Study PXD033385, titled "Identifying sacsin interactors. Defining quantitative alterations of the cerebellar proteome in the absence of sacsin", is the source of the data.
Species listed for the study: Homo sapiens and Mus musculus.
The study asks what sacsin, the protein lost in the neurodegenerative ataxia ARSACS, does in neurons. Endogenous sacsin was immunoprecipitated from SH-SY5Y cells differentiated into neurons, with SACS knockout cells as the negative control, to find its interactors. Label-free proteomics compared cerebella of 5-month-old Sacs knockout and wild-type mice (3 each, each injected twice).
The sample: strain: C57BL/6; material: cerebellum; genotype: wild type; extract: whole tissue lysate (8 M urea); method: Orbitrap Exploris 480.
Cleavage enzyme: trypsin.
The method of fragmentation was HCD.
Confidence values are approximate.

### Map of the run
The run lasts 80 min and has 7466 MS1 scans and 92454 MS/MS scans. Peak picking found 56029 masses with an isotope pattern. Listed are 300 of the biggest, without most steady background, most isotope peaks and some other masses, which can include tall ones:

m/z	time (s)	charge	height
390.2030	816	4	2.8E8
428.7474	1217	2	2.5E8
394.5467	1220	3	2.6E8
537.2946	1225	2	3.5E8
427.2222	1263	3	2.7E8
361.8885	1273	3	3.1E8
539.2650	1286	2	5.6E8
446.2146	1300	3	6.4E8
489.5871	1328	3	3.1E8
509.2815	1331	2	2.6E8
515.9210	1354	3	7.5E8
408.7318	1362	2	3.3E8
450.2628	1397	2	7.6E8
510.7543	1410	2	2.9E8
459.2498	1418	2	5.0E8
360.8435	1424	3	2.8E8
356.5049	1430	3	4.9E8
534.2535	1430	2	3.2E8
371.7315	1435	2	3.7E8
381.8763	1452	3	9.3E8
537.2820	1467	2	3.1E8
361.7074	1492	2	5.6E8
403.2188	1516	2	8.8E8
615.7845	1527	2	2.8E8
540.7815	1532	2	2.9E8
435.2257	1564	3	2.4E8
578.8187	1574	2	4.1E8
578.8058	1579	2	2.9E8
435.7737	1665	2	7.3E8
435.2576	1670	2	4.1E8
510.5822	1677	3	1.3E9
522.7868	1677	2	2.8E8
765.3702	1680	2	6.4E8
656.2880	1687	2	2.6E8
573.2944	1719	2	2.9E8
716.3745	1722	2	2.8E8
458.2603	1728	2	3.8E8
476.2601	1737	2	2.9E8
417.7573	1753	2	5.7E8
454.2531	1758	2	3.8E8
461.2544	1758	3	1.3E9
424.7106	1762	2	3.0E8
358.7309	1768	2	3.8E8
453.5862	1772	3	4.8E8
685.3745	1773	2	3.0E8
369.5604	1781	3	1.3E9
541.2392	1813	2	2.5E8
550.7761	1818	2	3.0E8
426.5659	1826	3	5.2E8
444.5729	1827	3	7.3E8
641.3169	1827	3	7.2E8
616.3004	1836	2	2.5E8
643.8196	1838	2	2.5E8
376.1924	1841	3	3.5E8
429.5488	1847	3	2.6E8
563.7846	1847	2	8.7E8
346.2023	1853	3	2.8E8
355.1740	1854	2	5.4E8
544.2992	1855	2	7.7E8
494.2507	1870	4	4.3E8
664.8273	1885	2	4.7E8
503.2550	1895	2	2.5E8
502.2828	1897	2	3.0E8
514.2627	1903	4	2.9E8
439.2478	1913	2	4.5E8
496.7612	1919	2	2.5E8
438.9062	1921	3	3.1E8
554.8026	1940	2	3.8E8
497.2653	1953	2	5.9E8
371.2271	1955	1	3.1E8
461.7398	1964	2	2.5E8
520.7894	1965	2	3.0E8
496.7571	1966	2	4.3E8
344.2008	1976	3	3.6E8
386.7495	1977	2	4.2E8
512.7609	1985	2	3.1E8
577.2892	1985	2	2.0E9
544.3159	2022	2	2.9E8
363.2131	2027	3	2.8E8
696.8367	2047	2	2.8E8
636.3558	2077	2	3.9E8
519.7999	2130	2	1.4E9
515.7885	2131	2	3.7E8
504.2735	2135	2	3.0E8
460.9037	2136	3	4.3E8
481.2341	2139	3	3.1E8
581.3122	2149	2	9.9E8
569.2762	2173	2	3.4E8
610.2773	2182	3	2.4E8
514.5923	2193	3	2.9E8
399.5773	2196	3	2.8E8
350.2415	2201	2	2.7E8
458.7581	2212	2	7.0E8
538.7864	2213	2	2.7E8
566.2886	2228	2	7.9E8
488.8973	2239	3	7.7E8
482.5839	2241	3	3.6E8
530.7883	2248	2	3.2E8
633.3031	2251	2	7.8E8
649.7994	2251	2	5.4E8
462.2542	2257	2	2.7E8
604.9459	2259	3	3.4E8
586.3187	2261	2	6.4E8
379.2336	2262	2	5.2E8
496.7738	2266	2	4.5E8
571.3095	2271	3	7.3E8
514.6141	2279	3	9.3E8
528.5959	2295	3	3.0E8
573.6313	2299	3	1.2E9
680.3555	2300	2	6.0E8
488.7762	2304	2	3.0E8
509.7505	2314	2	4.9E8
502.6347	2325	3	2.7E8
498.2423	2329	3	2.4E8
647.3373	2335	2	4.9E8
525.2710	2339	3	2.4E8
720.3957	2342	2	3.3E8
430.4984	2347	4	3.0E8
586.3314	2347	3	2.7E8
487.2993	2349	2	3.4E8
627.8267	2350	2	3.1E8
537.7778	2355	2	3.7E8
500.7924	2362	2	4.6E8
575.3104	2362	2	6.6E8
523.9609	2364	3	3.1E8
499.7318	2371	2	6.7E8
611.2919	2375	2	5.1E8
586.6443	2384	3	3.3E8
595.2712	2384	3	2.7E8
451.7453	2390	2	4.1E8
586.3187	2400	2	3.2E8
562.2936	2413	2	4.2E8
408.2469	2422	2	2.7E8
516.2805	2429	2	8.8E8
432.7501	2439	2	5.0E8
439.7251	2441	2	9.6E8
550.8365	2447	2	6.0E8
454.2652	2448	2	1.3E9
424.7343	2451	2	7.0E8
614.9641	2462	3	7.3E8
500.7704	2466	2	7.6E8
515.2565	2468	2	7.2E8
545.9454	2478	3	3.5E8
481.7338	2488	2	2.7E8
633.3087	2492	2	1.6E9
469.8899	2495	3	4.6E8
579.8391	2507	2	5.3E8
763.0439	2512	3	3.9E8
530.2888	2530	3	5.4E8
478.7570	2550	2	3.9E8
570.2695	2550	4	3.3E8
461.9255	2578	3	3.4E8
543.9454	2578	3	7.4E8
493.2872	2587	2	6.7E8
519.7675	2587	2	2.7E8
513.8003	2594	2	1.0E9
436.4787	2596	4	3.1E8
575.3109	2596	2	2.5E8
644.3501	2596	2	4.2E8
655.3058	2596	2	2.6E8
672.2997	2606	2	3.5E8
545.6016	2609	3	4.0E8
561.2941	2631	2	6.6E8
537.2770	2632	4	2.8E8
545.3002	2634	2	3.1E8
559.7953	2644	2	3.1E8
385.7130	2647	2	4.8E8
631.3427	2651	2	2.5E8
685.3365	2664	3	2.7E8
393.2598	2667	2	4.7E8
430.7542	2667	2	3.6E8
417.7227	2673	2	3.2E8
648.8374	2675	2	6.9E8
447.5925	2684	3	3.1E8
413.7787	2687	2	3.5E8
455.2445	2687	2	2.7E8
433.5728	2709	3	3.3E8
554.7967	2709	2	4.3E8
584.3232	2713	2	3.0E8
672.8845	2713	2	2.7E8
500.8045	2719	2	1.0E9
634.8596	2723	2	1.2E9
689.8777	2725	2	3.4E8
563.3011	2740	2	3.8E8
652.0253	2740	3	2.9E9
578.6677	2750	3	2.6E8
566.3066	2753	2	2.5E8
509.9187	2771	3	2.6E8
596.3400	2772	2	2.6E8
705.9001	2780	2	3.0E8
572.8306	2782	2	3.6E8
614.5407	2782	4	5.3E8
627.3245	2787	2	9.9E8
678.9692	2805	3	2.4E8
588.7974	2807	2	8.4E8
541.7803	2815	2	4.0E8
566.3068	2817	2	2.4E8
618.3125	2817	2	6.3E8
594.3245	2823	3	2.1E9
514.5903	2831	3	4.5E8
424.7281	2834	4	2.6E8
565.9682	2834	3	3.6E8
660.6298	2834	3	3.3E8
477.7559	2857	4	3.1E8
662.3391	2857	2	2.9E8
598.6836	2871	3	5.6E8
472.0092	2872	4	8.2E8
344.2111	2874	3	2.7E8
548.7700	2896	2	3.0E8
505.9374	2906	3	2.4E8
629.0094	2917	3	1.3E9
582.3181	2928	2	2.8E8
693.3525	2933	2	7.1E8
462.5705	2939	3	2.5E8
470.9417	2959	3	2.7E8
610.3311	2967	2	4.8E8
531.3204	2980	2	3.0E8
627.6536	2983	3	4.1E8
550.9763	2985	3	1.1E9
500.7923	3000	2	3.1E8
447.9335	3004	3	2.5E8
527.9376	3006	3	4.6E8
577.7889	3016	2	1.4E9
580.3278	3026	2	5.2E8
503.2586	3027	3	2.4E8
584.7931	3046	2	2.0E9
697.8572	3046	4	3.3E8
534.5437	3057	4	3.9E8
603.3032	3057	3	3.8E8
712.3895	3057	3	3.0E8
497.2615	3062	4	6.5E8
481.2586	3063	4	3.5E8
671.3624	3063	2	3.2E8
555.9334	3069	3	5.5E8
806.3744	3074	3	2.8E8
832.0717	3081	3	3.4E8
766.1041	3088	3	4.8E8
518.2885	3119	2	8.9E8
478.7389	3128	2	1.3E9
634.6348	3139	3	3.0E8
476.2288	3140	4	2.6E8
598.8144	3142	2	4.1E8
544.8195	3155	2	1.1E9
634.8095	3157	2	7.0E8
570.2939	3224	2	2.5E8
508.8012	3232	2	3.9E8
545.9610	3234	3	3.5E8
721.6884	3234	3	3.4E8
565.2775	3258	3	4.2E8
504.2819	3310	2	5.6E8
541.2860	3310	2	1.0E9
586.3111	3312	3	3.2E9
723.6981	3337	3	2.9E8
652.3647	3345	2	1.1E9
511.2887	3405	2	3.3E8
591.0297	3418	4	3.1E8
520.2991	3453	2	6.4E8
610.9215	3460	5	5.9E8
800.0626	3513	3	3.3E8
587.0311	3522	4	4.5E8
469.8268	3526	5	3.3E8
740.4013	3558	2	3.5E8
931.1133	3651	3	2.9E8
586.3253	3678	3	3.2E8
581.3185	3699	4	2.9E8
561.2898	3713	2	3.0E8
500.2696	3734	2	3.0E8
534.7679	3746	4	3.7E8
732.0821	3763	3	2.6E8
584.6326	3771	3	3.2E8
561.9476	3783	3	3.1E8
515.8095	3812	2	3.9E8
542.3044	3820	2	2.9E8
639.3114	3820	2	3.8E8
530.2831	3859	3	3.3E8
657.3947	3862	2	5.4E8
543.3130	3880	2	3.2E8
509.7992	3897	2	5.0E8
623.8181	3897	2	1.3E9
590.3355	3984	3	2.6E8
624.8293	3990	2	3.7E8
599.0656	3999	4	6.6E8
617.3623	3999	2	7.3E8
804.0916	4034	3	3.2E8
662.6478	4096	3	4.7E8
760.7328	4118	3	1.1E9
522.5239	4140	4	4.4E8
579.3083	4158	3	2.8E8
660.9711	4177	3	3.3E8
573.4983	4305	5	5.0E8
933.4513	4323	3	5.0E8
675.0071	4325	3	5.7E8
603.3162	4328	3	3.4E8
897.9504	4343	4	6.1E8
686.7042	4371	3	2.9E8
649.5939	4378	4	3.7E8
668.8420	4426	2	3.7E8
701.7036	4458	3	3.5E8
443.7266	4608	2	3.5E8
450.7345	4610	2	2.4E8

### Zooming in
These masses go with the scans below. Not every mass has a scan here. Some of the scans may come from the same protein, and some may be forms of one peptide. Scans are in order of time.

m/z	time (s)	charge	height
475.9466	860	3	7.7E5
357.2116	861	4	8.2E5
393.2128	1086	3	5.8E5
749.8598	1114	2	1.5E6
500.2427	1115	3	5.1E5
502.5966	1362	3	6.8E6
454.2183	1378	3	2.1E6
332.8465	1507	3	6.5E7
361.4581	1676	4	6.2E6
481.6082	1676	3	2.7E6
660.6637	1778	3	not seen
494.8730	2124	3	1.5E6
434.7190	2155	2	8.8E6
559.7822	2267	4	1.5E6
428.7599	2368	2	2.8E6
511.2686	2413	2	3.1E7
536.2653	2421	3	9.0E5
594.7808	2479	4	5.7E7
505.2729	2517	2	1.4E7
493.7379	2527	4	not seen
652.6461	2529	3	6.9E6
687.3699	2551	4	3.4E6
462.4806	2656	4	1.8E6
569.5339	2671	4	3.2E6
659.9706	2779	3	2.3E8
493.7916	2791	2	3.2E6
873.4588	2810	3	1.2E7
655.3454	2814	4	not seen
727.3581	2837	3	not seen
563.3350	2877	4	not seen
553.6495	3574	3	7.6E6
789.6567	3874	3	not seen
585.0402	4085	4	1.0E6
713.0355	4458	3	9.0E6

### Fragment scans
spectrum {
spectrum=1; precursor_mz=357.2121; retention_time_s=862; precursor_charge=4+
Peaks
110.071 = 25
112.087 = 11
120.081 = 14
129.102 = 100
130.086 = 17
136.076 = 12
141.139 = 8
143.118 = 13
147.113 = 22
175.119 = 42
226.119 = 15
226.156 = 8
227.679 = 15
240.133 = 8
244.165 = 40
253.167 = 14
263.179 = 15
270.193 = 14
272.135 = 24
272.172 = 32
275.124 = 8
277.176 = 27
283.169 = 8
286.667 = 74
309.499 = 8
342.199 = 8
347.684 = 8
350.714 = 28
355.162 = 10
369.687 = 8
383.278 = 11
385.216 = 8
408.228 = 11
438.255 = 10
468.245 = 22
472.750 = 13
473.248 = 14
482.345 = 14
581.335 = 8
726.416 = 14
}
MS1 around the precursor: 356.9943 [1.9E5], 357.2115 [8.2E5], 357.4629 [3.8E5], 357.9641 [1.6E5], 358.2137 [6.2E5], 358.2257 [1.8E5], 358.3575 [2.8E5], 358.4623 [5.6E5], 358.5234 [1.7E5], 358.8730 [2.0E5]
Ion assignments: 175.119 y1+, 286.667 y5++, 350.714 y6++, 408.228 y7++, 472.750 y8++, 438.255 y11+++, 270.193 b2+, 383.278 b3+, 482.345 b4+, 726.416 b6+, 342.199 y6-NH3++, 253.167 b2-NH3+, 112.087 imm(R-NH3), 473.248 y8++ M+1
Candidates:
* IRLVEDKPGSRR (confidence 0.99)
From: Serine/arginine-rich splicing factor 4 (Srsf4, Q8VE97)

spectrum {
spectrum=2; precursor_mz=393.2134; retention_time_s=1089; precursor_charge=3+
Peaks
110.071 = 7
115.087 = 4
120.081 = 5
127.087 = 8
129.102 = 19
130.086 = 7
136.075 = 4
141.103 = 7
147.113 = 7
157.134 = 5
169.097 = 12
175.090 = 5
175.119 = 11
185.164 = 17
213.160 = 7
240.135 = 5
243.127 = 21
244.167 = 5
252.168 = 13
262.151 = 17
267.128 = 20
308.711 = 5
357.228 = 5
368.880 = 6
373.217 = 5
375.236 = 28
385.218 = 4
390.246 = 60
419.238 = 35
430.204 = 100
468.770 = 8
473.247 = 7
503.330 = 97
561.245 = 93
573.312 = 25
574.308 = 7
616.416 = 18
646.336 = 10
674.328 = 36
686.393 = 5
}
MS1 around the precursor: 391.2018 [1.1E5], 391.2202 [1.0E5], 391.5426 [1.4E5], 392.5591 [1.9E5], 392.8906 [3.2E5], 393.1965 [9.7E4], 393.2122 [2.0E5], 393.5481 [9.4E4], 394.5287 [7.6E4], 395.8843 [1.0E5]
Ion assignments: 175.119 y1+, 262.151 y2+, 390.246 y3+, 503.330 y4+, 252.168 y4++, 373.217 y3-NH3+
Candidates:
* GETLSWLKSR isolated at M+1 (confidence 0.30)
* VLVSSEMGISR (confidence 0.10)
From: Nesprin-1 (SYNE1, Q8NF91, Homo sapiens), if the peptide is right

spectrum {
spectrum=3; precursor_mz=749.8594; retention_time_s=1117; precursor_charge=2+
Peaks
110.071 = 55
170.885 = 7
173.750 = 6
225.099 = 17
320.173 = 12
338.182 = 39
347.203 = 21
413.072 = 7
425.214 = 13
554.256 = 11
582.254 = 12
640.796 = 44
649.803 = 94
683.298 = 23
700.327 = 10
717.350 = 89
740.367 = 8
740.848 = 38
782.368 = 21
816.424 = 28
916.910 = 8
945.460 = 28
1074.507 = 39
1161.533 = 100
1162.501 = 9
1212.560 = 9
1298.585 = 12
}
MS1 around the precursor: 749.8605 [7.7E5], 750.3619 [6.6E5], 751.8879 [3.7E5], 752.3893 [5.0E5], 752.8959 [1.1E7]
Ion assignments: 347.203 y3+, 717.350 y7+, 816.424 y8+, 945.460 y9+, 1074.507 y10+, 1161.533 y11+, 1298.585 y12+, 649.803 y12++, 338.182 b3+, 425.214 b4+, 554.256 b5+, 683.298 b6+, 782.368 b7+, 700.327 y7-NH3+, 640.796 y12-H2O++, 320.173 b3-H2O+, 740.848 precursor-H2O++, 225.099 int(HS), 110.071 imm(H)
Candidates:
* SLHSEEVPASDTAR (confidence 0.99)
From: IQ motif and SEC7 domain-containing protein 1 (Iqsec1, Q8R0S2)

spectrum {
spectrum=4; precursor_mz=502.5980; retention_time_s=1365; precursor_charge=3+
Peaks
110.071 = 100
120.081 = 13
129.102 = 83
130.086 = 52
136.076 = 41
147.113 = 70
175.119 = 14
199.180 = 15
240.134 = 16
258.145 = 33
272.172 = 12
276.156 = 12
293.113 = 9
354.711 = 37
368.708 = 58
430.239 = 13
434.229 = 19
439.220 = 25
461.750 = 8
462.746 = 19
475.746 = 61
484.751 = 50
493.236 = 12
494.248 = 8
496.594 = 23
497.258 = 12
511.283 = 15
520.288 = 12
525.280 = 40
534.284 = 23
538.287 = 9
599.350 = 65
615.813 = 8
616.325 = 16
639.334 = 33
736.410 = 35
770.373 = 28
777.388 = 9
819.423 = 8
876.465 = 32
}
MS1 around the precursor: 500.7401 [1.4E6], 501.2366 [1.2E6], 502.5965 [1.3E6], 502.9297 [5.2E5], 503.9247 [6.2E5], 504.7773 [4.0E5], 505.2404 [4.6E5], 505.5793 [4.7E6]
Ion assignments: 147.113 y1+, 276.156 y2+, 439.220 y3+, 538.287 y4+, 639.334 y5+, 770.373 y6+, 599.350 b5+, 736.410 b6+, 368.708 b6++, 434.229 b7++, 484.751 b8++, 534.284 b9++, 615.813 b10++, 129.102 y1-H2O+, 130.086 y1-NH3+, 258.145 y2-H2O+, 475.746 b8-H2O++, 525.280 b9-H2O++, 496.594 precursor-H2O+++, 293.113 int(YE), 110.071 imm(H), 136.076 imm(Y)
Candidates:
* LRTVEHMTVYEK (confidence 0.99)
From: Glycerophosphocholine cholinephosphodiesterase ENPP6 (Enpp6, Q8BGN3)

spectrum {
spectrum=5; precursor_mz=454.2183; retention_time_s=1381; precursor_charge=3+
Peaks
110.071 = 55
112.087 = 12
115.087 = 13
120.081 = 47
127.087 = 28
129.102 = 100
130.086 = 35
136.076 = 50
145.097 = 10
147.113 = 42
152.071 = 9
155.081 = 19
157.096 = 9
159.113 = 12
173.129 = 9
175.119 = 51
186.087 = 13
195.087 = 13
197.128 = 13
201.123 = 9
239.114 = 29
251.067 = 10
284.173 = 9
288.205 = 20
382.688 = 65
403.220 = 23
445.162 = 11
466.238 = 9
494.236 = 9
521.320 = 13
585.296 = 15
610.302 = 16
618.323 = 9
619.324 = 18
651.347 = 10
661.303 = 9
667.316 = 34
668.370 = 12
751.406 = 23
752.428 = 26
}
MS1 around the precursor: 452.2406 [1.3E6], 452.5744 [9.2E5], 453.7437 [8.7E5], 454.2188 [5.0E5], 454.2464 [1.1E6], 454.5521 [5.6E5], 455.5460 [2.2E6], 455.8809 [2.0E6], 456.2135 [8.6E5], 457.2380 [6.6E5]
Ion assignments: none made
Candidates: unknown

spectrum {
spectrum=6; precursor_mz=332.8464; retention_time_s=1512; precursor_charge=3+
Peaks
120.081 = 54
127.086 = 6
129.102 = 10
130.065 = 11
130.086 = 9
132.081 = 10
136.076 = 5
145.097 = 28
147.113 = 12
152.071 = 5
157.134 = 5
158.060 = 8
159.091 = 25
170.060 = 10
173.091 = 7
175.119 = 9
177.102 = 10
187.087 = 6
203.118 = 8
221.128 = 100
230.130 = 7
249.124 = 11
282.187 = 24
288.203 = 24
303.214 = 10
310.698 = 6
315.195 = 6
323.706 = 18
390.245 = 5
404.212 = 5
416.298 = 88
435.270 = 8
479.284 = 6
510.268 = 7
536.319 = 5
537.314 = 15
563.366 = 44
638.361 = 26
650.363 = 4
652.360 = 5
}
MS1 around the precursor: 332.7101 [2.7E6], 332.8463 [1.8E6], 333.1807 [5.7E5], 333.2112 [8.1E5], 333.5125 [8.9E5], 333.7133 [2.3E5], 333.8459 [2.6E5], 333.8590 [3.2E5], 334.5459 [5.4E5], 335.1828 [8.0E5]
Ion assignments: 147.113 y1+, 303.214 y2+, 390.245 y3+, 537.314 y4+, 638.361 y5+, 173.091 b2+, 129.102 y1-H2O+, 130.086 y1-NH3+, 404.212 y6-NH3++, 145.097 a2+, 120.081 imm(F), 159.091 imm(W)
Candidates:
* TAWTFSRK (confidence 0.99)
From: Lactoylglutathione lyase (Glo1, Q9CPU0)

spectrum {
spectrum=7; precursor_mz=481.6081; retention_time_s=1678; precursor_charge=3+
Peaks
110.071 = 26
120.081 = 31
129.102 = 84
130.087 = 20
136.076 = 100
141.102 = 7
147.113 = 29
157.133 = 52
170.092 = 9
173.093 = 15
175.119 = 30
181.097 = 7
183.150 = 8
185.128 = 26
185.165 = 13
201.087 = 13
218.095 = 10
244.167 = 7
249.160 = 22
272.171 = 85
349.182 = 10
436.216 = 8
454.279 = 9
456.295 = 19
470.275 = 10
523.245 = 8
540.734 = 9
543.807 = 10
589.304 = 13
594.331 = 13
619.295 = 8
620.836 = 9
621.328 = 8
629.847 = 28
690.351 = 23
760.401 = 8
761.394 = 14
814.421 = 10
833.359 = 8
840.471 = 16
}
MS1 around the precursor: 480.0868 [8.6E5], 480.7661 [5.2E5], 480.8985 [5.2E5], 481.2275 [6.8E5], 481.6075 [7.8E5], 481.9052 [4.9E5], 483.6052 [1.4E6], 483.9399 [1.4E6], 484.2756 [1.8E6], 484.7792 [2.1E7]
Ion assignments: 147.113 y1+, 840.471 y7+, 470.275 y8++, 543.807 y9++, 594.331 y10++, 629.847 y11++, 185.128 b2+, 129.102 y1-H2O+, 130.087 y1-NH3+, 620.836 y11-H2O++, 621.328 y11-NH3++, 157.133 a2+, 110.071 imm(H), 120.081 imm(F)
Candidates:
* ALATFVAHRELSK (confidence 0.99)
From: Acyl-coenzyme A thioesterase 11 (Acot11, Q8VHQ9)

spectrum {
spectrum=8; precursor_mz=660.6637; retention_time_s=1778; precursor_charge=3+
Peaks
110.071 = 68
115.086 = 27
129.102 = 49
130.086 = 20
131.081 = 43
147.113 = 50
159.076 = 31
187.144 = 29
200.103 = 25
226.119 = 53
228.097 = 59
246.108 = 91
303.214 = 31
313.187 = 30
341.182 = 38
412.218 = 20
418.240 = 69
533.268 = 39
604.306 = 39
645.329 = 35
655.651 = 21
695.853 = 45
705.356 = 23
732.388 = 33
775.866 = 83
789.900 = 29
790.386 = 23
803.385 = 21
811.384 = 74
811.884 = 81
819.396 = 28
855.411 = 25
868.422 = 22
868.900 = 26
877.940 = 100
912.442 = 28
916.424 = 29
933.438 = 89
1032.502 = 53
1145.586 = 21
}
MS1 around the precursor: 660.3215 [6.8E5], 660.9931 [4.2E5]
Ion assignments: none made
Candidates: unidentified

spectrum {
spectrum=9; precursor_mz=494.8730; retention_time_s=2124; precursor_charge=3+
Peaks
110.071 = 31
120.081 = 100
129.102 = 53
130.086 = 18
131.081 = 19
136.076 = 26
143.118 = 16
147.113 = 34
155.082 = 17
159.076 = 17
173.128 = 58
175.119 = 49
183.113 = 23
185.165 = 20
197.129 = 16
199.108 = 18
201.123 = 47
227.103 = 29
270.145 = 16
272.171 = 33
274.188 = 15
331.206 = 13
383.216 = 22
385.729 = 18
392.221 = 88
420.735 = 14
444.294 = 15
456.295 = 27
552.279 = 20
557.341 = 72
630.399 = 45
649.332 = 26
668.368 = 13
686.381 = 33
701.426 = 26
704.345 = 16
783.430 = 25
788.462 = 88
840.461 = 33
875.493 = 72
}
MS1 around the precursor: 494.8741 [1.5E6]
Ion assignments: 175.119 y1+, 552.279 y4+, 649.332 y5+, 120.081 imm(F)
Candidates:
* AEEMEDEPFTER (confidence 0.90)
From: Thyroid hormone receptor-associated protein 3 (Thrap3, Q569Z6)

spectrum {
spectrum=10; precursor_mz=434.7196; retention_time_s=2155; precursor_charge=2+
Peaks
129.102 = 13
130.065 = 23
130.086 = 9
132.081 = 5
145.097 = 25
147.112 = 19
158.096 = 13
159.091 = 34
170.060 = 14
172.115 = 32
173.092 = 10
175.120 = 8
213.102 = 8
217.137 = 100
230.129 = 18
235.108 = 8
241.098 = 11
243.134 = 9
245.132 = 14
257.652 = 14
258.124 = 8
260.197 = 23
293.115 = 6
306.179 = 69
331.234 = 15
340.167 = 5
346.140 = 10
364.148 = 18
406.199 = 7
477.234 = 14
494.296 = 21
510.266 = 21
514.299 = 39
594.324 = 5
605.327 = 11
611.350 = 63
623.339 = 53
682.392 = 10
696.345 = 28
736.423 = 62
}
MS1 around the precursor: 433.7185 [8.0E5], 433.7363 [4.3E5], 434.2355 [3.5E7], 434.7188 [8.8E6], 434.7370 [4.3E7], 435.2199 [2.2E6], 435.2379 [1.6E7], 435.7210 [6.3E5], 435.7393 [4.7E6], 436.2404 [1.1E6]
Relative to scan 6, the neutral mass is about 128.09 Da lighter. The peaks in common include that scan's b2+. Moved by the same mass: that scan's y2+ to 175.120 (y1+ here), y5+ to 510.266 (y4+ here).
Ion assignments: 175.120 y1+, 510.266 y4+, 696.345 y5+, 173.092 b2+, 340.167 y5-NH3++, 145.097 a2+, 159.091 imm(W)
Candidates:
* TAWTFSR (confidence 0.90)
From: Lactoylglutathione lyase (Glo1, Q9CPU0)

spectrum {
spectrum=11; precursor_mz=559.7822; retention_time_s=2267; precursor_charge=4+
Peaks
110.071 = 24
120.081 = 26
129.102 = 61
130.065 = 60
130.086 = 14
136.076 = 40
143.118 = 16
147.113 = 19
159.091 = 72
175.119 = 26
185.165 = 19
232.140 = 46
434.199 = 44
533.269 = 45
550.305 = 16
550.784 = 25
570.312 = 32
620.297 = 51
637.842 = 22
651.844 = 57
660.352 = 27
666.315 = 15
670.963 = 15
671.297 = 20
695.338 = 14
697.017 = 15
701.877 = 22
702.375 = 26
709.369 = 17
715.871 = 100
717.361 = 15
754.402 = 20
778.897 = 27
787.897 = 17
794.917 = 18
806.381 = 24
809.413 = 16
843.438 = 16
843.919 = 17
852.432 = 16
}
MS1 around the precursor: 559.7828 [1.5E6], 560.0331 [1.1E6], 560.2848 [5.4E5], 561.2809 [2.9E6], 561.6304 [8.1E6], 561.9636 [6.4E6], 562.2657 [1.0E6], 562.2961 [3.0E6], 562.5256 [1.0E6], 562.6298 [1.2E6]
Ion assignments: 175.119 y1+, 232.140 y2+, 434.199 y4+, 533.269 y5+, 620.297 y6+, 806.381 y7+, 570.312 b10++, 651.844 b11++, 715.871 b12++, 852.432 b14++, 843.919 b14-NH3++, 136.076 imm(Y), 159.091 imm(W)
Candidates:
* LIRDGERVEAYQWSVSDGR (confidence 0.90)
From: Phospholipase A-2-activating protein (Plaa, P27612)

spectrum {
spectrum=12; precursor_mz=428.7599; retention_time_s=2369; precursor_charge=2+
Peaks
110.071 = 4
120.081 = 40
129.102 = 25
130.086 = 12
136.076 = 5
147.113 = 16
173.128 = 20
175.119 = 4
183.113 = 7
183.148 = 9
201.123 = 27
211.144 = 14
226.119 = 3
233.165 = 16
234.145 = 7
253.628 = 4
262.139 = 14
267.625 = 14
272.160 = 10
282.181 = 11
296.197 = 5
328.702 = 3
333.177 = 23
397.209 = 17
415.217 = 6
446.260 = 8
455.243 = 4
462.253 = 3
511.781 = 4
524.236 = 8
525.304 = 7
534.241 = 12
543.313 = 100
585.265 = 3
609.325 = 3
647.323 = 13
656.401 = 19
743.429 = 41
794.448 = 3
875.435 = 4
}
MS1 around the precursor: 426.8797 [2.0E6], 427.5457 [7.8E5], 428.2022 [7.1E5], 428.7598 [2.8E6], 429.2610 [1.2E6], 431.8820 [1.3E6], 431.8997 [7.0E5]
Ion assignments: 147.113 y1+, 262.139 y2+, 333.177 y3+, 446.260 y4+, 543.313 y5+, 272.160 y5++, 656.401 y6+, 328.702 y6++, 743.429 y7+, 201.123 b2+, 129.102 y1-H2O+, 130.086 y1-NH3+, 525.304 y5-H2O+, 183.113 b2-H2O+, 296.197 b3-H2O+, 173.128 a2+, 183.148 int(IP-CO), 211.144 int(IP), 282.181 int(PLA), 397.209 int(PLAD)
Candidates:
* ISIPLADK (confidence 0.99)
From: Biorientation of chromosomes in cell division protein 1-like 1 (Bod1l, E9Q6J5)

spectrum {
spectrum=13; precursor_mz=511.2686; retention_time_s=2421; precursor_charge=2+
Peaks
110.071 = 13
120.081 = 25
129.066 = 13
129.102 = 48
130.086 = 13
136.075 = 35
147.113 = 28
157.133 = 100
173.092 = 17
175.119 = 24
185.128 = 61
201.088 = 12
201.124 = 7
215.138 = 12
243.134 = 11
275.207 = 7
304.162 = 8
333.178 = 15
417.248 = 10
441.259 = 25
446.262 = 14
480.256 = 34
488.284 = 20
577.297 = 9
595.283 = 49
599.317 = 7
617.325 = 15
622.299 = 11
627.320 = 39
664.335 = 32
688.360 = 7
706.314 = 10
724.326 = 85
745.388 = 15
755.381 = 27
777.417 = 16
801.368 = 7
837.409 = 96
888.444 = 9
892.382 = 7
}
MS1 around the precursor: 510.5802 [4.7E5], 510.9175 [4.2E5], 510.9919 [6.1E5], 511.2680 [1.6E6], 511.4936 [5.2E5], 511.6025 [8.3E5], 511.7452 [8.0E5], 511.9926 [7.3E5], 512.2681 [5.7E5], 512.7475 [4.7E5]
Ion assignments: 175.119 y1+, 480.256 y4+, 595.283 y5+, 724.326 y6+, 837.409 y7+, 185.128 b2+, 706.314 y6-H2O+, 157.133 a2+, 215.138 int(LE-CO), 243.134 int(LE), 120.081 imm(F)
Candidates:
* ALLEDGTFR (confidence 0.99)
From: NmrA-like family domain-containing protein 1 (Nmral1, Q8K2T1)

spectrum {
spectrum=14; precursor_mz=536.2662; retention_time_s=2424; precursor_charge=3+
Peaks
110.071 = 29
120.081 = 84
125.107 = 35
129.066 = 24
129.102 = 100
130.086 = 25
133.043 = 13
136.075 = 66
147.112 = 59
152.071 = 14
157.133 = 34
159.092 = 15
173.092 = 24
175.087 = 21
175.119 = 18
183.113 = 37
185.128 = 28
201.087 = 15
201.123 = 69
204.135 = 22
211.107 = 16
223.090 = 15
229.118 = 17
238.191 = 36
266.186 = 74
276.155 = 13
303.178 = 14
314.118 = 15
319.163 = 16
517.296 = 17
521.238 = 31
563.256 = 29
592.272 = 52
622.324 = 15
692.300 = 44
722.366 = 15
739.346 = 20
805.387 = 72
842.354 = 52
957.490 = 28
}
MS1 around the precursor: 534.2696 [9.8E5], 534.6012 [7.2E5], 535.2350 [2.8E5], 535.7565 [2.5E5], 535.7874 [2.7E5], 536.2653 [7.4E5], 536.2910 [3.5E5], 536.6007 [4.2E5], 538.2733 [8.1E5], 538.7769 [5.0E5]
Ion assignments: 147.112 y1+, 276.155 y2+, 517.296 y4+, 722.366 y11++, 129.102 y1-H2O+, 130.086 y1-NH3+, 136.075 imm(Y), 159.092 imm(W)
Candidates:
* YNRPVEEW(ox)LQEK (confidence 0.25)
* YNRP(ox)VEEWLQEK (confidence 0.10)
From: Neurexin-3 (Nrxn3, Q6P9K9), if the peptide is right

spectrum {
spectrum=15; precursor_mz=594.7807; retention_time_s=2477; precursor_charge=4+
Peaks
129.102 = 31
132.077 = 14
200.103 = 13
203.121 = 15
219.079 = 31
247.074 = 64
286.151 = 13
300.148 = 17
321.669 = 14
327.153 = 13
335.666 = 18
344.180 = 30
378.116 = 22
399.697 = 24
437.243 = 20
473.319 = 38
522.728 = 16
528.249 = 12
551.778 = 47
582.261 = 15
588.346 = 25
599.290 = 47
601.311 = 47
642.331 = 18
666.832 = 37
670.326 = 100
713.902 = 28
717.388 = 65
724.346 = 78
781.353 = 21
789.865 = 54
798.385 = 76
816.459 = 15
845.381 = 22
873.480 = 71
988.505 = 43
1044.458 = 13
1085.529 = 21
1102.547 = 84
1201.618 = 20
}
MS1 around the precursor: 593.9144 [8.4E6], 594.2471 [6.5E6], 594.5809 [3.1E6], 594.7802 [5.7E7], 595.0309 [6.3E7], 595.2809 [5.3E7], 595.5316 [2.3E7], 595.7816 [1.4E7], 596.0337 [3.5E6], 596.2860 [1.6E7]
Ion assignments: 473.319 y4+, 588.346 y5+, 717.388 y6+, 816.459 y7+, 873.480 y8+, 437.243 y8++, 988.505 y9+, 1102.547 y10+, 551.778 y10++, 1201.618 y11+, 601.311 y11++, 666.832 y12++, 724.346 y13++, 789.865 y14++, 528.249 b4+, 599.290 b5+, 300.148 b5++, 670.326 b6+, 335.666 b6++, 798.385 b7+, 399.697 b7++, 1044.458 b9+, 522.728 b9++, 129.102 y1-H2O+, 1085.529 y10-NH3+, 845.381 y15-NH3++, 582.261 b5-NH3+, 327.153 b6-NH3++, 781.353 b7-NH3+, 642.331 a6+, 200.103 int(AQ), 219.079 int(MD-CO), 247.074 int(MD), 286.151 int(RE), 378.116 int(MDM)
Candidates:
* NQREAAQMDMVNDGVEDLRGK (confidence 0.99)
From: Glutathione S-transferase P 1 (Gstp1, P19157)

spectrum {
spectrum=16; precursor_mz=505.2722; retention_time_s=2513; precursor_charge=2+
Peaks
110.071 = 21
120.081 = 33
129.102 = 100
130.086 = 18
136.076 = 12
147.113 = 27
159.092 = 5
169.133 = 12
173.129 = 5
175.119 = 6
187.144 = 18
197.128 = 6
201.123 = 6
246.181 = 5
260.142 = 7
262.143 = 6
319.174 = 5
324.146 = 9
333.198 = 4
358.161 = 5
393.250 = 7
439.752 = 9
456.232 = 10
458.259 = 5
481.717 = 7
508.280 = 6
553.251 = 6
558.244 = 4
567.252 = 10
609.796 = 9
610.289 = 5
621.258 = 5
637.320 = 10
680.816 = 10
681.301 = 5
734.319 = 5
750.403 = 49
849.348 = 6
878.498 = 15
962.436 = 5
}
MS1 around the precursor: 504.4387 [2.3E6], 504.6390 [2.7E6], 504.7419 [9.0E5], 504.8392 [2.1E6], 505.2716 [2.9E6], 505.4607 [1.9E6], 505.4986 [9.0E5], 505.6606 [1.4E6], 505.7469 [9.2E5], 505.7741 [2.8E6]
Ion assignments: 147.113 y1+, 246.181 y2+, 393.250 y3+, 508.280 y4+, 637.320 y5+, 750.403 y6+, 878.498 y7+, 439.752 y7++, 260.142 b2+, 129.102 y1-H2O+, 130.086 y1-NH3+, 358.161 int(LED), 120.081 imm(F)
Candidates:
* MKLEDFVK (confidence 0.99)
From: IQ motif and SEC7 domain-containing protein 1 (Iqsec1, Q8R0S2)
Apparently also in the isolation window: RDSFDDRGPSLNPVLDYDHGSR [z=5] - 175.119 y1+, 319.174 y3+, 456.232 y4+, 621.258 b5+, 734.319 y6+, 849.348 y7+, 962.436 y8+

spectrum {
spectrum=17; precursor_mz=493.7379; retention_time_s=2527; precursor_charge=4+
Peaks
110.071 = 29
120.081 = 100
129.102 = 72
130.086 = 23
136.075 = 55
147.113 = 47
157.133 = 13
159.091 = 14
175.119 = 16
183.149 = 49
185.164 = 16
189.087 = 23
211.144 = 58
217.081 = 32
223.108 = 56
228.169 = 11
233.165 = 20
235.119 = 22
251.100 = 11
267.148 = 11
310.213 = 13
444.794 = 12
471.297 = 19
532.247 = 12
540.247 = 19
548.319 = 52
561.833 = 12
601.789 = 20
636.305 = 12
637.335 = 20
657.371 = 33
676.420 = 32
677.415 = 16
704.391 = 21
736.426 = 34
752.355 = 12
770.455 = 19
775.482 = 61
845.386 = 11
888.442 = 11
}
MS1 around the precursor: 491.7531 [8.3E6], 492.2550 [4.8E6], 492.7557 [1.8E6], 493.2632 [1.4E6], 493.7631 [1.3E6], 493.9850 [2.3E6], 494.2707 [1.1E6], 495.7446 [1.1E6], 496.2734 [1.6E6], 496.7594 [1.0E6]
Ion assignments: 147.113 y1+, 845.386 y6+, 540.247 y8++, 129.102 y1-H2O+, 130.086 y1-NH3+, 267.148 a2+, 310.213 int(VIP), 110.071 imm(H), 120.081 imm(F), 159.091 imm(W)
Candidates:
* FFQEEVIPHHTEW(ox)EK (confidence 0.25)
* FFQEEVIPHH(ox)TEWEK (confidence 0.10)
From: Long-chain specific acyl-CoA dehydrogenase, mitochondrial (Acadl, P51174), if the peptide is right

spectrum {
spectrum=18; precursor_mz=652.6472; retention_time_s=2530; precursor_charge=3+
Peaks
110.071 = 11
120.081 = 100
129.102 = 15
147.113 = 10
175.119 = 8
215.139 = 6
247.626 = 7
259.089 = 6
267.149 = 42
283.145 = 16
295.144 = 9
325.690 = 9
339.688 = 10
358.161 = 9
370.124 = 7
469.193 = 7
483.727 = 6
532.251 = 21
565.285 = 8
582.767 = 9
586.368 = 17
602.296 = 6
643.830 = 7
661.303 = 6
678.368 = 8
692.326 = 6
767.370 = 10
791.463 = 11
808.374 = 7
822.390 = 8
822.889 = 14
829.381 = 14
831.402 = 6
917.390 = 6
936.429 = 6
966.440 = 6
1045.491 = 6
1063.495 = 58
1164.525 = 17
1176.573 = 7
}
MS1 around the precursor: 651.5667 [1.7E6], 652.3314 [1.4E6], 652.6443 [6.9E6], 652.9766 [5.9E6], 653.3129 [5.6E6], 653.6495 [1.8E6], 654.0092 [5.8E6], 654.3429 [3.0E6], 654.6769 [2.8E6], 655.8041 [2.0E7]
Ion assignments: 147.113 y1+, 692.326 y5+, 829.381 y6+, 966.440 y7+, 483.727 y7++, 1063.495 y8+, 532.251 y8++, 1176.573 y9+, 767.370 y12++, 831.402 y13++, 295.144 b2+, 129.102 y1-H2O+, 1045.491 y8-H2O+, 822.390 y13-H2O++, 822.889 y13-NH3++, 267.149 a2+, 358.161 int(EEV), 110.071 imm(H), 120.081 imm(F)
Candidates:
* FFQEEVIPHHTEWEK (confidence 0.99)
From: Long-chain specific acyl-CoA dehydrogenase, mitochondrial (Acadl, P51174)

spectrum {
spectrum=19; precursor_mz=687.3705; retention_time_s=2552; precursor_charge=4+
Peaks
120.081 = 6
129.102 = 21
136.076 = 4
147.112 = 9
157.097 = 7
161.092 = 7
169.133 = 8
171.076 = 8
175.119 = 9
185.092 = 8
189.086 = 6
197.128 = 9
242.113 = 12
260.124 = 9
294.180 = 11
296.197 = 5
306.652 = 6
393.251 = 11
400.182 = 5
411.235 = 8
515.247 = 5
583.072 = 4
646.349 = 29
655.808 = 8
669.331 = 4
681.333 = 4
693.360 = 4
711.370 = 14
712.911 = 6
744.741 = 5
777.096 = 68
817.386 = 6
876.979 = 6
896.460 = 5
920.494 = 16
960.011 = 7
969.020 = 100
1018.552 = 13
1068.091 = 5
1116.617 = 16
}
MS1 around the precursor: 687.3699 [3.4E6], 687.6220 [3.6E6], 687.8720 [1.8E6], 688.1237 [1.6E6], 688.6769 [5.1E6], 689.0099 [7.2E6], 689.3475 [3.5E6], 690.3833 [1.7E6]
Ion assignments: 147.112 y1+, 712.911 y12++, 876.979 y15++, 920.494 y16++, 969.020 y17++, 646.349 y17+++, 1018.552 y18++, 1068.091 y19++, 1116.617 y20++, 744.741 y20+++, 777.096 y21+++, 189.086 b2+, 260.124 b3+, 515.247 b6+, 711.370 b8+, 129.102 y1-H2O+, 960.011 y17-H2O++, 171.076 b2-H2O+, 242.113 b3-H2O+, 400.182 b5-H2O+, 693.360 b8-H2O+, 161.092 a2+, 157.097 int(SP-CO), 169.133 int(PV-CO), 185.092 int(SP), 197.128 int(PV), 294.180 int(PPV), 296.197 int(PVV), 393.251 int(PPVV)
Candidates:
* TSAASPPVVPSAEQPRPIVEEELSKK (confidence 0.90)
From: Protein phosphatase inhibitor 2 (Ppp1r2, Q9DCL8)

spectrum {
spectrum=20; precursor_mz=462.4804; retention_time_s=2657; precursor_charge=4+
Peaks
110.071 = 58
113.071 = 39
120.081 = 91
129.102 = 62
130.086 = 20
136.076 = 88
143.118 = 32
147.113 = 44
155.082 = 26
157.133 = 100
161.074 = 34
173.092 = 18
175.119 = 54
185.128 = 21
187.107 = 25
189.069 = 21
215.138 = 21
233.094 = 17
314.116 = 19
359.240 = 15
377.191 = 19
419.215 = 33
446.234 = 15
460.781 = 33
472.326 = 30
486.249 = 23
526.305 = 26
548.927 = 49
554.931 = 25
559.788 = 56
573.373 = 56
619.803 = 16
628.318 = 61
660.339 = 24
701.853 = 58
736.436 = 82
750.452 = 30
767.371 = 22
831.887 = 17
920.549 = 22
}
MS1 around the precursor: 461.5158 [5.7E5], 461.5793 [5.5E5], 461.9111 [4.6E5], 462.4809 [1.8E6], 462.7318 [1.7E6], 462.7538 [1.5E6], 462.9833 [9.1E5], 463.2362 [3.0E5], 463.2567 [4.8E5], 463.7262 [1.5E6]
Ion assignments: 175.119 y1+, 446.234 y4+, 486.249 y9++, 559.788 y10++, 628.318 y11++, 419.215 y11+++, 701.853 y12++, 767.371 y13++, 831.887 y14++, 554.931 y14+++, 185.128 b2+, 619.803 y11-NH3++, 157.133 a2+, 155.082 int(GP), 110.071 imm(H), 120.081 imm(F)
Candidates:
* AIEMFHFRGPSQVGDR (confidence 0.99)
From: Acyl-coenzyme A thioesterase 11 (Acot11, Q8VHQ9)

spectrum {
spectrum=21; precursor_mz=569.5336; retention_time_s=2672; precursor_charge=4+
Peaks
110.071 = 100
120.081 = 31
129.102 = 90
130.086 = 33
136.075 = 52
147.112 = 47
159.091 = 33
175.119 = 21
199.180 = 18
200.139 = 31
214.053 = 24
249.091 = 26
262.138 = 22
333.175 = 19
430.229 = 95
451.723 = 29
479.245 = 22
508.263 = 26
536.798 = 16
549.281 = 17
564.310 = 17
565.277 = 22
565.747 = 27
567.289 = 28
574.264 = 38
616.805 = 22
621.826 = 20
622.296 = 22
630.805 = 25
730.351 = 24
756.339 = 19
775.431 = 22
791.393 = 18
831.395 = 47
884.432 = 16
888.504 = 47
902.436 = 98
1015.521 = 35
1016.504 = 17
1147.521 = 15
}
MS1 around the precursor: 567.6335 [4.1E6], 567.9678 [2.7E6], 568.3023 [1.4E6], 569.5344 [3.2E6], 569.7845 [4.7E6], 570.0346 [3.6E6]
Ion assignments: 147.112 y1+, 262.138 y2+, 333.175 y3+, 430.229 y4+, 567.289 y5+, 730.351 y6+, 831.395 y7+, 1015.521 y9+, 508.263 y9++, 621.826 y11++, 902.436 b7+, 451.723 b7++, 1147.521 b9+, 574.264 b9++, 630.805 b10++, 129.102 y1-H2O+, 130.086 y1-NH3+, 549.281 y5-H2O+, 884.432 b7-H2O+, 565.747 b9-NH3++, 622.296 b10-NH3++, 565.277 precursor-NH3++++, 110.071 imm(H), 136.075 imm(Y), 159.091 imm(W)
Candidates:
* KSQKWDEMNILATYHPADK (confidence 0.99)
From: Protein phosphatase inhibitor 2 (Ppp1r2, Q9DCL8)

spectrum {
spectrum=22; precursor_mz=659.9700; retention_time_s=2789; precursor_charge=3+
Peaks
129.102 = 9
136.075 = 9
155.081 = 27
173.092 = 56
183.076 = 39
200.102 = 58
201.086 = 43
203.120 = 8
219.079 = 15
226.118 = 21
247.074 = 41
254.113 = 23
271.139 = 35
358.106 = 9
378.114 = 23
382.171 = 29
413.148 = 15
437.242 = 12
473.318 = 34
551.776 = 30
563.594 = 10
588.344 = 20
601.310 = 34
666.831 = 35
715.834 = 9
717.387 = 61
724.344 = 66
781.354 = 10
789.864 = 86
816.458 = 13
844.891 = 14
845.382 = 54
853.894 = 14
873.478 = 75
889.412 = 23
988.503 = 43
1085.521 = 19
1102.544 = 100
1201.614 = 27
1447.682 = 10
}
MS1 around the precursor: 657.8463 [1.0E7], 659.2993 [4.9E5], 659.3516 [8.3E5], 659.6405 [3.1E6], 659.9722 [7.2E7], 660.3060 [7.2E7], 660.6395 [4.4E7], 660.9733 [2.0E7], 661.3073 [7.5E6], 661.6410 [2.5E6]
Relative to scan 15, the neutral mass is about 398.21 Da lighter. Recurring here: scan 15's y9+, y10+, y10++, y11+, y11++, y12++, y13++ and y14++. Shifted by that mass: that scan's b5+ to 201.086 (b2+ here).
Ion assignments: 473.318 y4+, 588.344 y5+, 717.387 y6+, 816.458 y7+, 873.478 y8+, 437.242 y8++, 988.503 y9+, 1102.544 y10+, 551.776 y10++, 1201.614 y11+, 601.310 y11++, 666.831 y12++, 1447.682 y13+, 724.344 y13++, 789.864 y14++, 853.894 y15++, 889.412 y16++, 201.086 b2+, 129.102 y1-H2O+, 1085.521 y10-NH3+, 715.834 y13-NH3++, 781.354 y14-NH3++, 844.891 y15-H2O++, 845.382 y15-NH3++, 183.076 b2-H2O+, 254.113 b3-H2O+, 382.171 b4-H2O+, 173.092 a2+, 200.102 int(AQ), 219.079 int(MD-CO), 247.074 int(MD), 271.139 int(AAQ), 378.114 int(MDM)
Candidates:
* EAAQMDMVNDGVEDLRGK (confidence 0.99)
From: Glutathione S-transferase P 1 (Gstp1, P19157)

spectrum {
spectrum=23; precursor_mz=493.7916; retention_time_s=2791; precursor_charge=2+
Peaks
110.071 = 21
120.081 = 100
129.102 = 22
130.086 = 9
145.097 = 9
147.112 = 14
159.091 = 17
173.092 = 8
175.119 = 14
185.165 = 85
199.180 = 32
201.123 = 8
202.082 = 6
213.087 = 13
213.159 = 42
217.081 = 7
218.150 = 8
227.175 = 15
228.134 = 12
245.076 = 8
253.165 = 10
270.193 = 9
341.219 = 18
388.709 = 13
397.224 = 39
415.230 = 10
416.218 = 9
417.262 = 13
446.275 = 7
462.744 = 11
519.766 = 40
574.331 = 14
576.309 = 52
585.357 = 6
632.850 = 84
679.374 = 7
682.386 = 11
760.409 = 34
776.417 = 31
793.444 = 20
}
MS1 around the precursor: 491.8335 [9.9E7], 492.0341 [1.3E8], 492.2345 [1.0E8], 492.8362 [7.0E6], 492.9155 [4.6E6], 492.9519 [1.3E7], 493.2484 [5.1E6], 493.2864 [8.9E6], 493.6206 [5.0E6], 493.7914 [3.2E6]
Ion assignments: 175.119 y1+, 446.275 y4+, 574.331 y5+, 760.409 y6+, 227.175 b2+, 199.180 a2+, 159.091 imm(W)
Candidates:
* LLWQTAVR (confidence 0.98)
From: Adenylate cyclase type 8 (Adcy8, P97490)

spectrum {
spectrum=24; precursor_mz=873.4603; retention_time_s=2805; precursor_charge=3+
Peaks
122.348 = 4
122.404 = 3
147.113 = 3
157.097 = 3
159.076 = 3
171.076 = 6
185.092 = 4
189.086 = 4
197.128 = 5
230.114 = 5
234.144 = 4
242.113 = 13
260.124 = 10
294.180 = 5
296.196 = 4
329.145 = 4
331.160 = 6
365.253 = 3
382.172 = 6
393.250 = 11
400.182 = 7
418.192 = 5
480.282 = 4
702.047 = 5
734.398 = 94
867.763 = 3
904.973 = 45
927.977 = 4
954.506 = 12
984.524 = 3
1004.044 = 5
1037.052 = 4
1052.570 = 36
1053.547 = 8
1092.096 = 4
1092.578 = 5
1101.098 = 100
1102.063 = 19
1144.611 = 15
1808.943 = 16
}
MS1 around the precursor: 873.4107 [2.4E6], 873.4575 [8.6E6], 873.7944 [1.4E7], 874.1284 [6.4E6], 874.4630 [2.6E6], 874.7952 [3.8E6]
Compared with scan 19, this peptide measures about 128.09 Da lighter. Recurring here: that scan's b2+, b3+ and y1+. Moved by the same mass, divided by the ion's charge: that scan's y17++ to 904.973 (y16++ here), y18++ to 954.506 (y17++ here), y19++ to 1004.044 (y18++ here), y20++ to 1052.570 (y19++ here).
Ion assignments: 147.113 y1+, 234.144 y2+, 1808.943 y16+, 904.973 y16++, 954.506 y17++, 1004.044 y18++, 1052.570 y19++, 1101.098 y20++, 1144.611 y21++, 189.086 b2+, 260.124 b3+, 331.160 b4+, 418.192 b5+, 1092.096 y20-H2O++, 1092.578 y20-NH3++, 171.076 b2-H2O+, 242.113 b3-H2O+, 400.182 b5-H2O+, 157.097 int(SP-CO), 159.076 int(SA), 185.092 int(SP), 197.128 int(PV), 230.114 int(SAA), 294.180 int(PPV), 296.196 int(PVV), 329.145 int(AEQ), 393.250 int(PPVV), 480.282 int(PVVPS)
Candidates:
* TSAASPPVVPSAEQPRPIVEEELSK (confidence 0.90)
From: Protein phosphatase inhibitor 2 (Ppp1r2, Q9DCL8)

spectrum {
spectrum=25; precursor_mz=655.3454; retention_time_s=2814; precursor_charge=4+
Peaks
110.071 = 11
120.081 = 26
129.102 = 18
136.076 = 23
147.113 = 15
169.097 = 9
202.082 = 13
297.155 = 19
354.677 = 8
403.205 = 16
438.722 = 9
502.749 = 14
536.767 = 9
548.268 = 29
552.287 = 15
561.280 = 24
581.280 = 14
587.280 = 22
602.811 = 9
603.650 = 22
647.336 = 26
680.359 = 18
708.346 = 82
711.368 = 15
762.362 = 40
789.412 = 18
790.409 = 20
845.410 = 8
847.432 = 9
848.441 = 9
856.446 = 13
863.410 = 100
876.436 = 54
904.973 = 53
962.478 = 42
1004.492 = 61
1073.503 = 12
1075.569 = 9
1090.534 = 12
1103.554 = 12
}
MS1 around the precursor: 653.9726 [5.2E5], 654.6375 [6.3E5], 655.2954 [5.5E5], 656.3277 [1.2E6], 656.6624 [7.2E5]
Relative to scan 19, the neutral mass is about 128.10 Da lighter. Recurring here: that scan's b8+ and y1+. Shifted by that mass, divided by the ion's charge: that scan's y16++ to 856.446 (y15++ here), y17++ to 904.973 (y16++ here), y17+++ to 603.650 (y16+++ here).
Ion assignments: 147.113 y1+, 856.446 y15++, 904.973 y16++, 603.650 y16+++, 711.368 b8+, 129.102 y1-H2O+, 847.432 y15-H2O++
Candidates:
* TSAASPPVVPSAEQPRPIVEEELSK (confidence 0.60)
From: Protein phosphatase inhibitor 2 (Ppp1r2, Q9DCL8), if the peptide is right
Apparently also in the isolation window: ERFQFPAQVTDVSENAK [z=3] - 548.268 y5+, 561.280 b4+, 647.336 y6+, 708.346 b5+, 762.362 y7+, 863.410 y8+, 876.436 b7+, 962.478 y9+, 1004.492 b8+, 1090.534 y10+

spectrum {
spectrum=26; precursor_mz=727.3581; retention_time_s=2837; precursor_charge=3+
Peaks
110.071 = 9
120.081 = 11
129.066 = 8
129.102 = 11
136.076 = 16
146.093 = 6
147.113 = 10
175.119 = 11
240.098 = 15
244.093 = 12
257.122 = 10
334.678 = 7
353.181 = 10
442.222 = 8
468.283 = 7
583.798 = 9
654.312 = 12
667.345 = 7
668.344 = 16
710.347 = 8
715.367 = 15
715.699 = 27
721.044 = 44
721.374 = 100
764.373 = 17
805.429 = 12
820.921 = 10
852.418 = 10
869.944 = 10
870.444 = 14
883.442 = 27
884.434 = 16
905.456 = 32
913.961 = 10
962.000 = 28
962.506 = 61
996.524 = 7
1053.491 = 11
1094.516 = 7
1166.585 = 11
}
Ion assignments: none made
Candidates: not identified

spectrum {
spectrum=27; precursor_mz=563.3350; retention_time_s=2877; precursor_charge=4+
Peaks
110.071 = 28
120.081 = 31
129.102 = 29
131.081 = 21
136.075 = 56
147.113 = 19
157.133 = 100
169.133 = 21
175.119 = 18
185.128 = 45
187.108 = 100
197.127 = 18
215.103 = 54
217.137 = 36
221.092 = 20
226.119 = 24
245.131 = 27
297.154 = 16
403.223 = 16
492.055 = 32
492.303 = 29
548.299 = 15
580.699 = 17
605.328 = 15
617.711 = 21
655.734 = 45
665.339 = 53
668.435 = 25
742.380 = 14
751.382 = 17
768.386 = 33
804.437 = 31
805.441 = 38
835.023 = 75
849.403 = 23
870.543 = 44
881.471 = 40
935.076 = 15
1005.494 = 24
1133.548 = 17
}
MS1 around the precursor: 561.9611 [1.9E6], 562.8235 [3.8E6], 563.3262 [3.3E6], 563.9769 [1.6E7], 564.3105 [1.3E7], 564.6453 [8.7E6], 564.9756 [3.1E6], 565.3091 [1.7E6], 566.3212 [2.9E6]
Ion assignments: 175.119 y1+, 668.435 y11++, 835.023 y14++, 870.543 y15++, 580.699 y15+++, 655.734 y17+++, 492.055 y17++++, 215.103 b2+, 187.108 a2+, 297.154 int(APQ), 110.071 imm(H), 120.081 imm(F), 492.303 y17++++ M+1
Candidates:
* DVAPQAPVHFLVIPRKPIPR (confidence 0.90)
From: Adenosine 5'-monophosphoramidase HINT2 (Hint2, Q9D0S9)

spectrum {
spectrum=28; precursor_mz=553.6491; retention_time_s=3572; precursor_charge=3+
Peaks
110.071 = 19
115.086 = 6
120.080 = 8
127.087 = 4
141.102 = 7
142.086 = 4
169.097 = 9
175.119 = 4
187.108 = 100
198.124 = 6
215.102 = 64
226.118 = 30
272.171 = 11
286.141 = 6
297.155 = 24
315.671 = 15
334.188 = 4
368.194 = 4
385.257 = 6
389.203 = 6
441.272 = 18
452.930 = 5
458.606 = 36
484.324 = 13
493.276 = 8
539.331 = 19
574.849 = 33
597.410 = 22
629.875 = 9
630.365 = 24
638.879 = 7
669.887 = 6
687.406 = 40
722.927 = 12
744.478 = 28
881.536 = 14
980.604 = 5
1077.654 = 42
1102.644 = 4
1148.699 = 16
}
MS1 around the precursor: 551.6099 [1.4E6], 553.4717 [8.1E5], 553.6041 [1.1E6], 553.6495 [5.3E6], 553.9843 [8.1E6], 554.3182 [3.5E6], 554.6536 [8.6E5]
Against scan 27, the neutral mass is about 591.39 Da lighter. The peaks in common include scan 27's b2+ and y1+. Moved by the same mass, divided by the ion's charge: scan 27's y14++ to 539.331 (y9++ here), y15++ to 574.849 (y10++ here), y17+++ to 458.606 (y12+++ here).
Ion assignments: 175.119 y1+, 272.171 y2+, 385.257 y3+, 484.324 y4+, 597.410 y5+, 744.478 y6+, 881.536 y7+, 441.272 y7++, 980.604 y8+, 1077.654 y9+, 539.331 y9++, 1148.699 y10+, 574.849 y10++, 638.879 y11++, 687.406 y12++, 458.606 y12+++, 722.927 y13++, 215.102 b2+, 286.141 b3+, 630.365 y11-NH3++, 187.108 a2+, 141.102 int(AP-CO), 169.097 int(AP), 198.124 int(PQ-CO), 226.118 int(PQ), 297.155 int(APQ), 334.188 int(PVH), 368.194 int(APQA), 493.276 int(PQAPV), 110.071 imm(H), 120.080 imm(F)
Candidates:
* DVAPQAPVHFLVIPR (confidence 0.99)
From: Adenosine 5'-monophosphoramidase HINT2 (Hint2, Q9D0S9)

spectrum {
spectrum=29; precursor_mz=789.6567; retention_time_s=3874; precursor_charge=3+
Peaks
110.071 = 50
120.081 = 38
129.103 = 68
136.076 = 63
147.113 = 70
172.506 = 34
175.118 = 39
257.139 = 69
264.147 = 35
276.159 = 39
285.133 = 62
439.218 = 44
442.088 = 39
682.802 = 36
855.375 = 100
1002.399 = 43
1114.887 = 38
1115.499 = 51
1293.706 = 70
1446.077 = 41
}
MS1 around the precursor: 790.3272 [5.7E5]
Ion assignments: 147.113 y1+, 276.159 y2+, 439.218 y3+, 855.375 y7+, 1002.399 y8+, 1115.499 y9+, 129.103 y1-H2O+, 136.076 imm(Y)
Candidates:
* MTLSDPSEM(ox)DELM(ox)SEEAYEK (confidence 0.50)
* M(ox)TLSDPSEMDELM(ox)SEEAYEK (confidence 0.40)
From: Glycine cleavage system H protein, mitochondrial (Gcsh, Q91WK5)

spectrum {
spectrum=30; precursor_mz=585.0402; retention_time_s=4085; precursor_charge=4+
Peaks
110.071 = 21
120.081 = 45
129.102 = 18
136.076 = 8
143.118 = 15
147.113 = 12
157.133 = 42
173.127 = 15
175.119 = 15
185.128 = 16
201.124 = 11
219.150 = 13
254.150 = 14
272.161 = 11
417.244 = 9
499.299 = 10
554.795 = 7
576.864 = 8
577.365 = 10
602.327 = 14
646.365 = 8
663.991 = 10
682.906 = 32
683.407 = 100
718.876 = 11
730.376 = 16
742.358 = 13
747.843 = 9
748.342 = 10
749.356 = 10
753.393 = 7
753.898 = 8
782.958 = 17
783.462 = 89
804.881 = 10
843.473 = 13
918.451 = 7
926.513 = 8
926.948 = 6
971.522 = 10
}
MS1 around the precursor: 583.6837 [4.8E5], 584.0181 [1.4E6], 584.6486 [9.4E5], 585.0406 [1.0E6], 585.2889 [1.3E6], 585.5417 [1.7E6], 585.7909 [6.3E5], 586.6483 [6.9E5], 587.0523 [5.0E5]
Ion assignments: 175.119 y1+, 417.244 y3+, 602.327 y5+, 730.376 y6+, 843.473 y7+, 971.522 y8+, 554.795 y9++, 749.356 y12++, 926.948 y15++, 663.991 y16+++, 201.124 b2+, 747.843 b12++, 804.881 y13-NH3++, 918.451 y15-NH3++, 173.127 a2+, 110.071 imm(H), 120.081 imm(F), 748.342 b12++ M+1
Candidates:
* LSFHNLQEEMHQLQGQLER (confidence 0.99)
From: Golgb1 protein (Golgb1, B2RWW2)

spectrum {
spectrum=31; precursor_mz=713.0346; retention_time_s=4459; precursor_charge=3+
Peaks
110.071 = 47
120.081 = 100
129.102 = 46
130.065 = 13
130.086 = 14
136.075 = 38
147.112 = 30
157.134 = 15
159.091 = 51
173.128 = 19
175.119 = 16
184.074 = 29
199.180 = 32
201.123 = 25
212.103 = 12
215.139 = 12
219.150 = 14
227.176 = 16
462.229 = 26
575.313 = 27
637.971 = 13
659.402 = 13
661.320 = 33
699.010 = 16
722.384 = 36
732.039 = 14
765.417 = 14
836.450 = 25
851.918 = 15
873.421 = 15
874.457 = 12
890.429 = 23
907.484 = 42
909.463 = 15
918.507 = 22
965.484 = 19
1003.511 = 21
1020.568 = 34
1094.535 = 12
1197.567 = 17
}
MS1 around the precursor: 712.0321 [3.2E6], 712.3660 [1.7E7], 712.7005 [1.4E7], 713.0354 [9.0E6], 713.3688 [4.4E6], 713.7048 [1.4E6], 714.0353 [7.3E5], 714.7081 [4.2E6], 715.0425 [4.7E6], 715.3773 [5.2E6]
Ion assignments: 175.119 y1+, 462.229 y4+, 575.313 y5+, 722.384 y6+, 965.484 y8+, 1094.535 y9+, 219.150 a2+, 120.081 imm(F), 159.091 imm(W)
Candidates:
* FVSPLTLVADEGWFIAESR (confidence 0.90)
From: Glycerophosphocholine cholinephosphodiesterase ENPP6 (Enpp6, Q8BGN3)
Apparently also in the isolation window: VDQGTLFELILAANYLDIK [z=3] - 147.112 y1+, 765.417 y6+, 836.450 y7+, 890.429 b8+, 907.484 y8+, 1003.511 b9+, 1020.568 y9+

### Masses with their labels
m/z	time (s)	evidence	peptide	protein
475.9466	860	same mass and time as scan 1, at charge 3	IRLVEDKPGSRR	Srsf4
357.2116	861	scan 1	IRLVEDKPGSRR	Srsf4
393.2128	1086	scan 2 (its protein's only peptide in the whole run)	GETLSWLKSR isolated at M+1 (only a guess)	SYNE1, if the peptide is right (rests on one peptide)
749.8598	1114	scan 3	SLHSEEVPASDTAR	Iqsec1
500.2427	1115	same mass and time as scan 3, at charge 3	SLHSEEVPASDTAR	Iqsec1
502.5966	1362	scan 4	LRTVEHMTVYEK	Enpp6
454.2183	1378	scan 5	unknown	-
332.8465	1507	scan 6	TAWTFSRK	Glo1
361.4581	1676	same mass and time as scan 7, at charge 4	ALATFVAHRELSK	Acot11
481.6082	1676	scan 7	ALATFVAHRELSK	Acot11
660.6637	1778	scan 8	unknown	-
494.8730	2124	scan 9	AEEMEDEPFTER	Thrap3
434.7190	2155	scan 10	TAWTFSR	Glo1
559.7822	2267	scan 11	LIRDGERVEAYQWSVSDGR	Plaa
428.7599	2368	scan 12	ISIPLADK	Bod1l
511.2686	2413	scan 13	ALLEDGTFR	Nmral1
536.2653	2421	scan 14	YNRPVEEW(ox)LQEK (only a guess)	Nrxn3, if the peptide is right
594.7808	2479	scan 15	NQREAAQMDMVNDGVEDLRGK	Gstp1
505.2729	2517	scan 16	MKLEDFVK	Iqsec1
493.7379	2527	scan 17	FFQEEVIPHHTEW(ox)EK (only a guess)	Acadl, if the peptide is right
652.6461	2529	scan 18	FFQEEVIPHHTEWEK	Acadl
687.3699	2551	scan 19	TSAASPPVVPSAEQPRPIVEEELSKK	Ppp1r2
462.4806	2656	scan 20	AIEMFHFRGPSQVGDR	Acot11
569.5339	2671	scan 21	KSQKWDEMNILATYHPADK	Ppp1r2
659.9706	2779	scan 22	EAAQMDMVNDGVEDLRGK	Gstp1
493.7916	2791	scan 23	LLWQTAVR	Adcy8
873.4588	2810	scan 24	TSAASPPVVPSAEQPRPIVEEELSK	Ppp1r2
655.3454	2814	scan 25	TSAASPPVVPSAEQPRPIVEEELSK (uncertain)	Ppp1r2, if the peptide is right
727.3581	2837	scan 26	unknown	-
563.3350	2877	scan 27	DVAPQAPVHFLVIPRKPIPR	Hint2
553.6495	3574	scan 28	DVAPQAPVHFLVIPR	Hint2
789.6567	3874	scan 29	MTLSDPSEM(ox)DELM(ox)SEEAYEK (site uncertain)	Gcsh
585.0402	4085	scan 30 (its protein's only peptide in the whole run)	LSFHNLQEEMHQLQGQLER	Golgb1 (rests on one peptide)
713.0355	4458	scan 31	FVSPLTLVADEGWFIAESR	Enpp6

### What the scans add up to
- Scans 3 and 16: 2 peptides of IQ motif and SEC7 domain-containing protein 1 (Iqsec1, Q8R0S2). These scans cover residues 260-273 and 675-682 of its 961 residues.
- Scans 4 and 31: 2 peptides of Glycerophosphocholine cholinephosphodiesterase ENPP6 (Enpp6, Q8BGN3). These scans cover residues 290-301 and 315-333 of its 440 residues.
- Scans 6 and 10: 2 peptides of Lactoylglutathione lyase (Glo1, Q9CPU0). These scans cover residues 89-96 of its 184 residues.
- Scans 7 and 20: 2 peptides of Acyl-coenzyme A thioesterase 11 (Acot11, Q8VHQ9). These scans cover residues 147-159 and 267-282 of its 594 residues.
- Scans 15 and 22: 2 peptides of Glutathione S-transferase P 1 (Gstp1, P19157). These scans cover residues 83-103 of its 210 residues.
- Scans 19, 21 and 24: 3 peptides of Protein phosphatase inhibitor 2 (Ppp1r2, Q9DCL8). These scans cover residues 19-62 of its 206 residues. Scan 25 may belong here too.
- Scans 27 and 28: 2 peptides of Adenosine 5'-monophosphoramidase HINT2 (Hint2, Q9D0S9). These scans cover residues 80-99 of its 163 residues.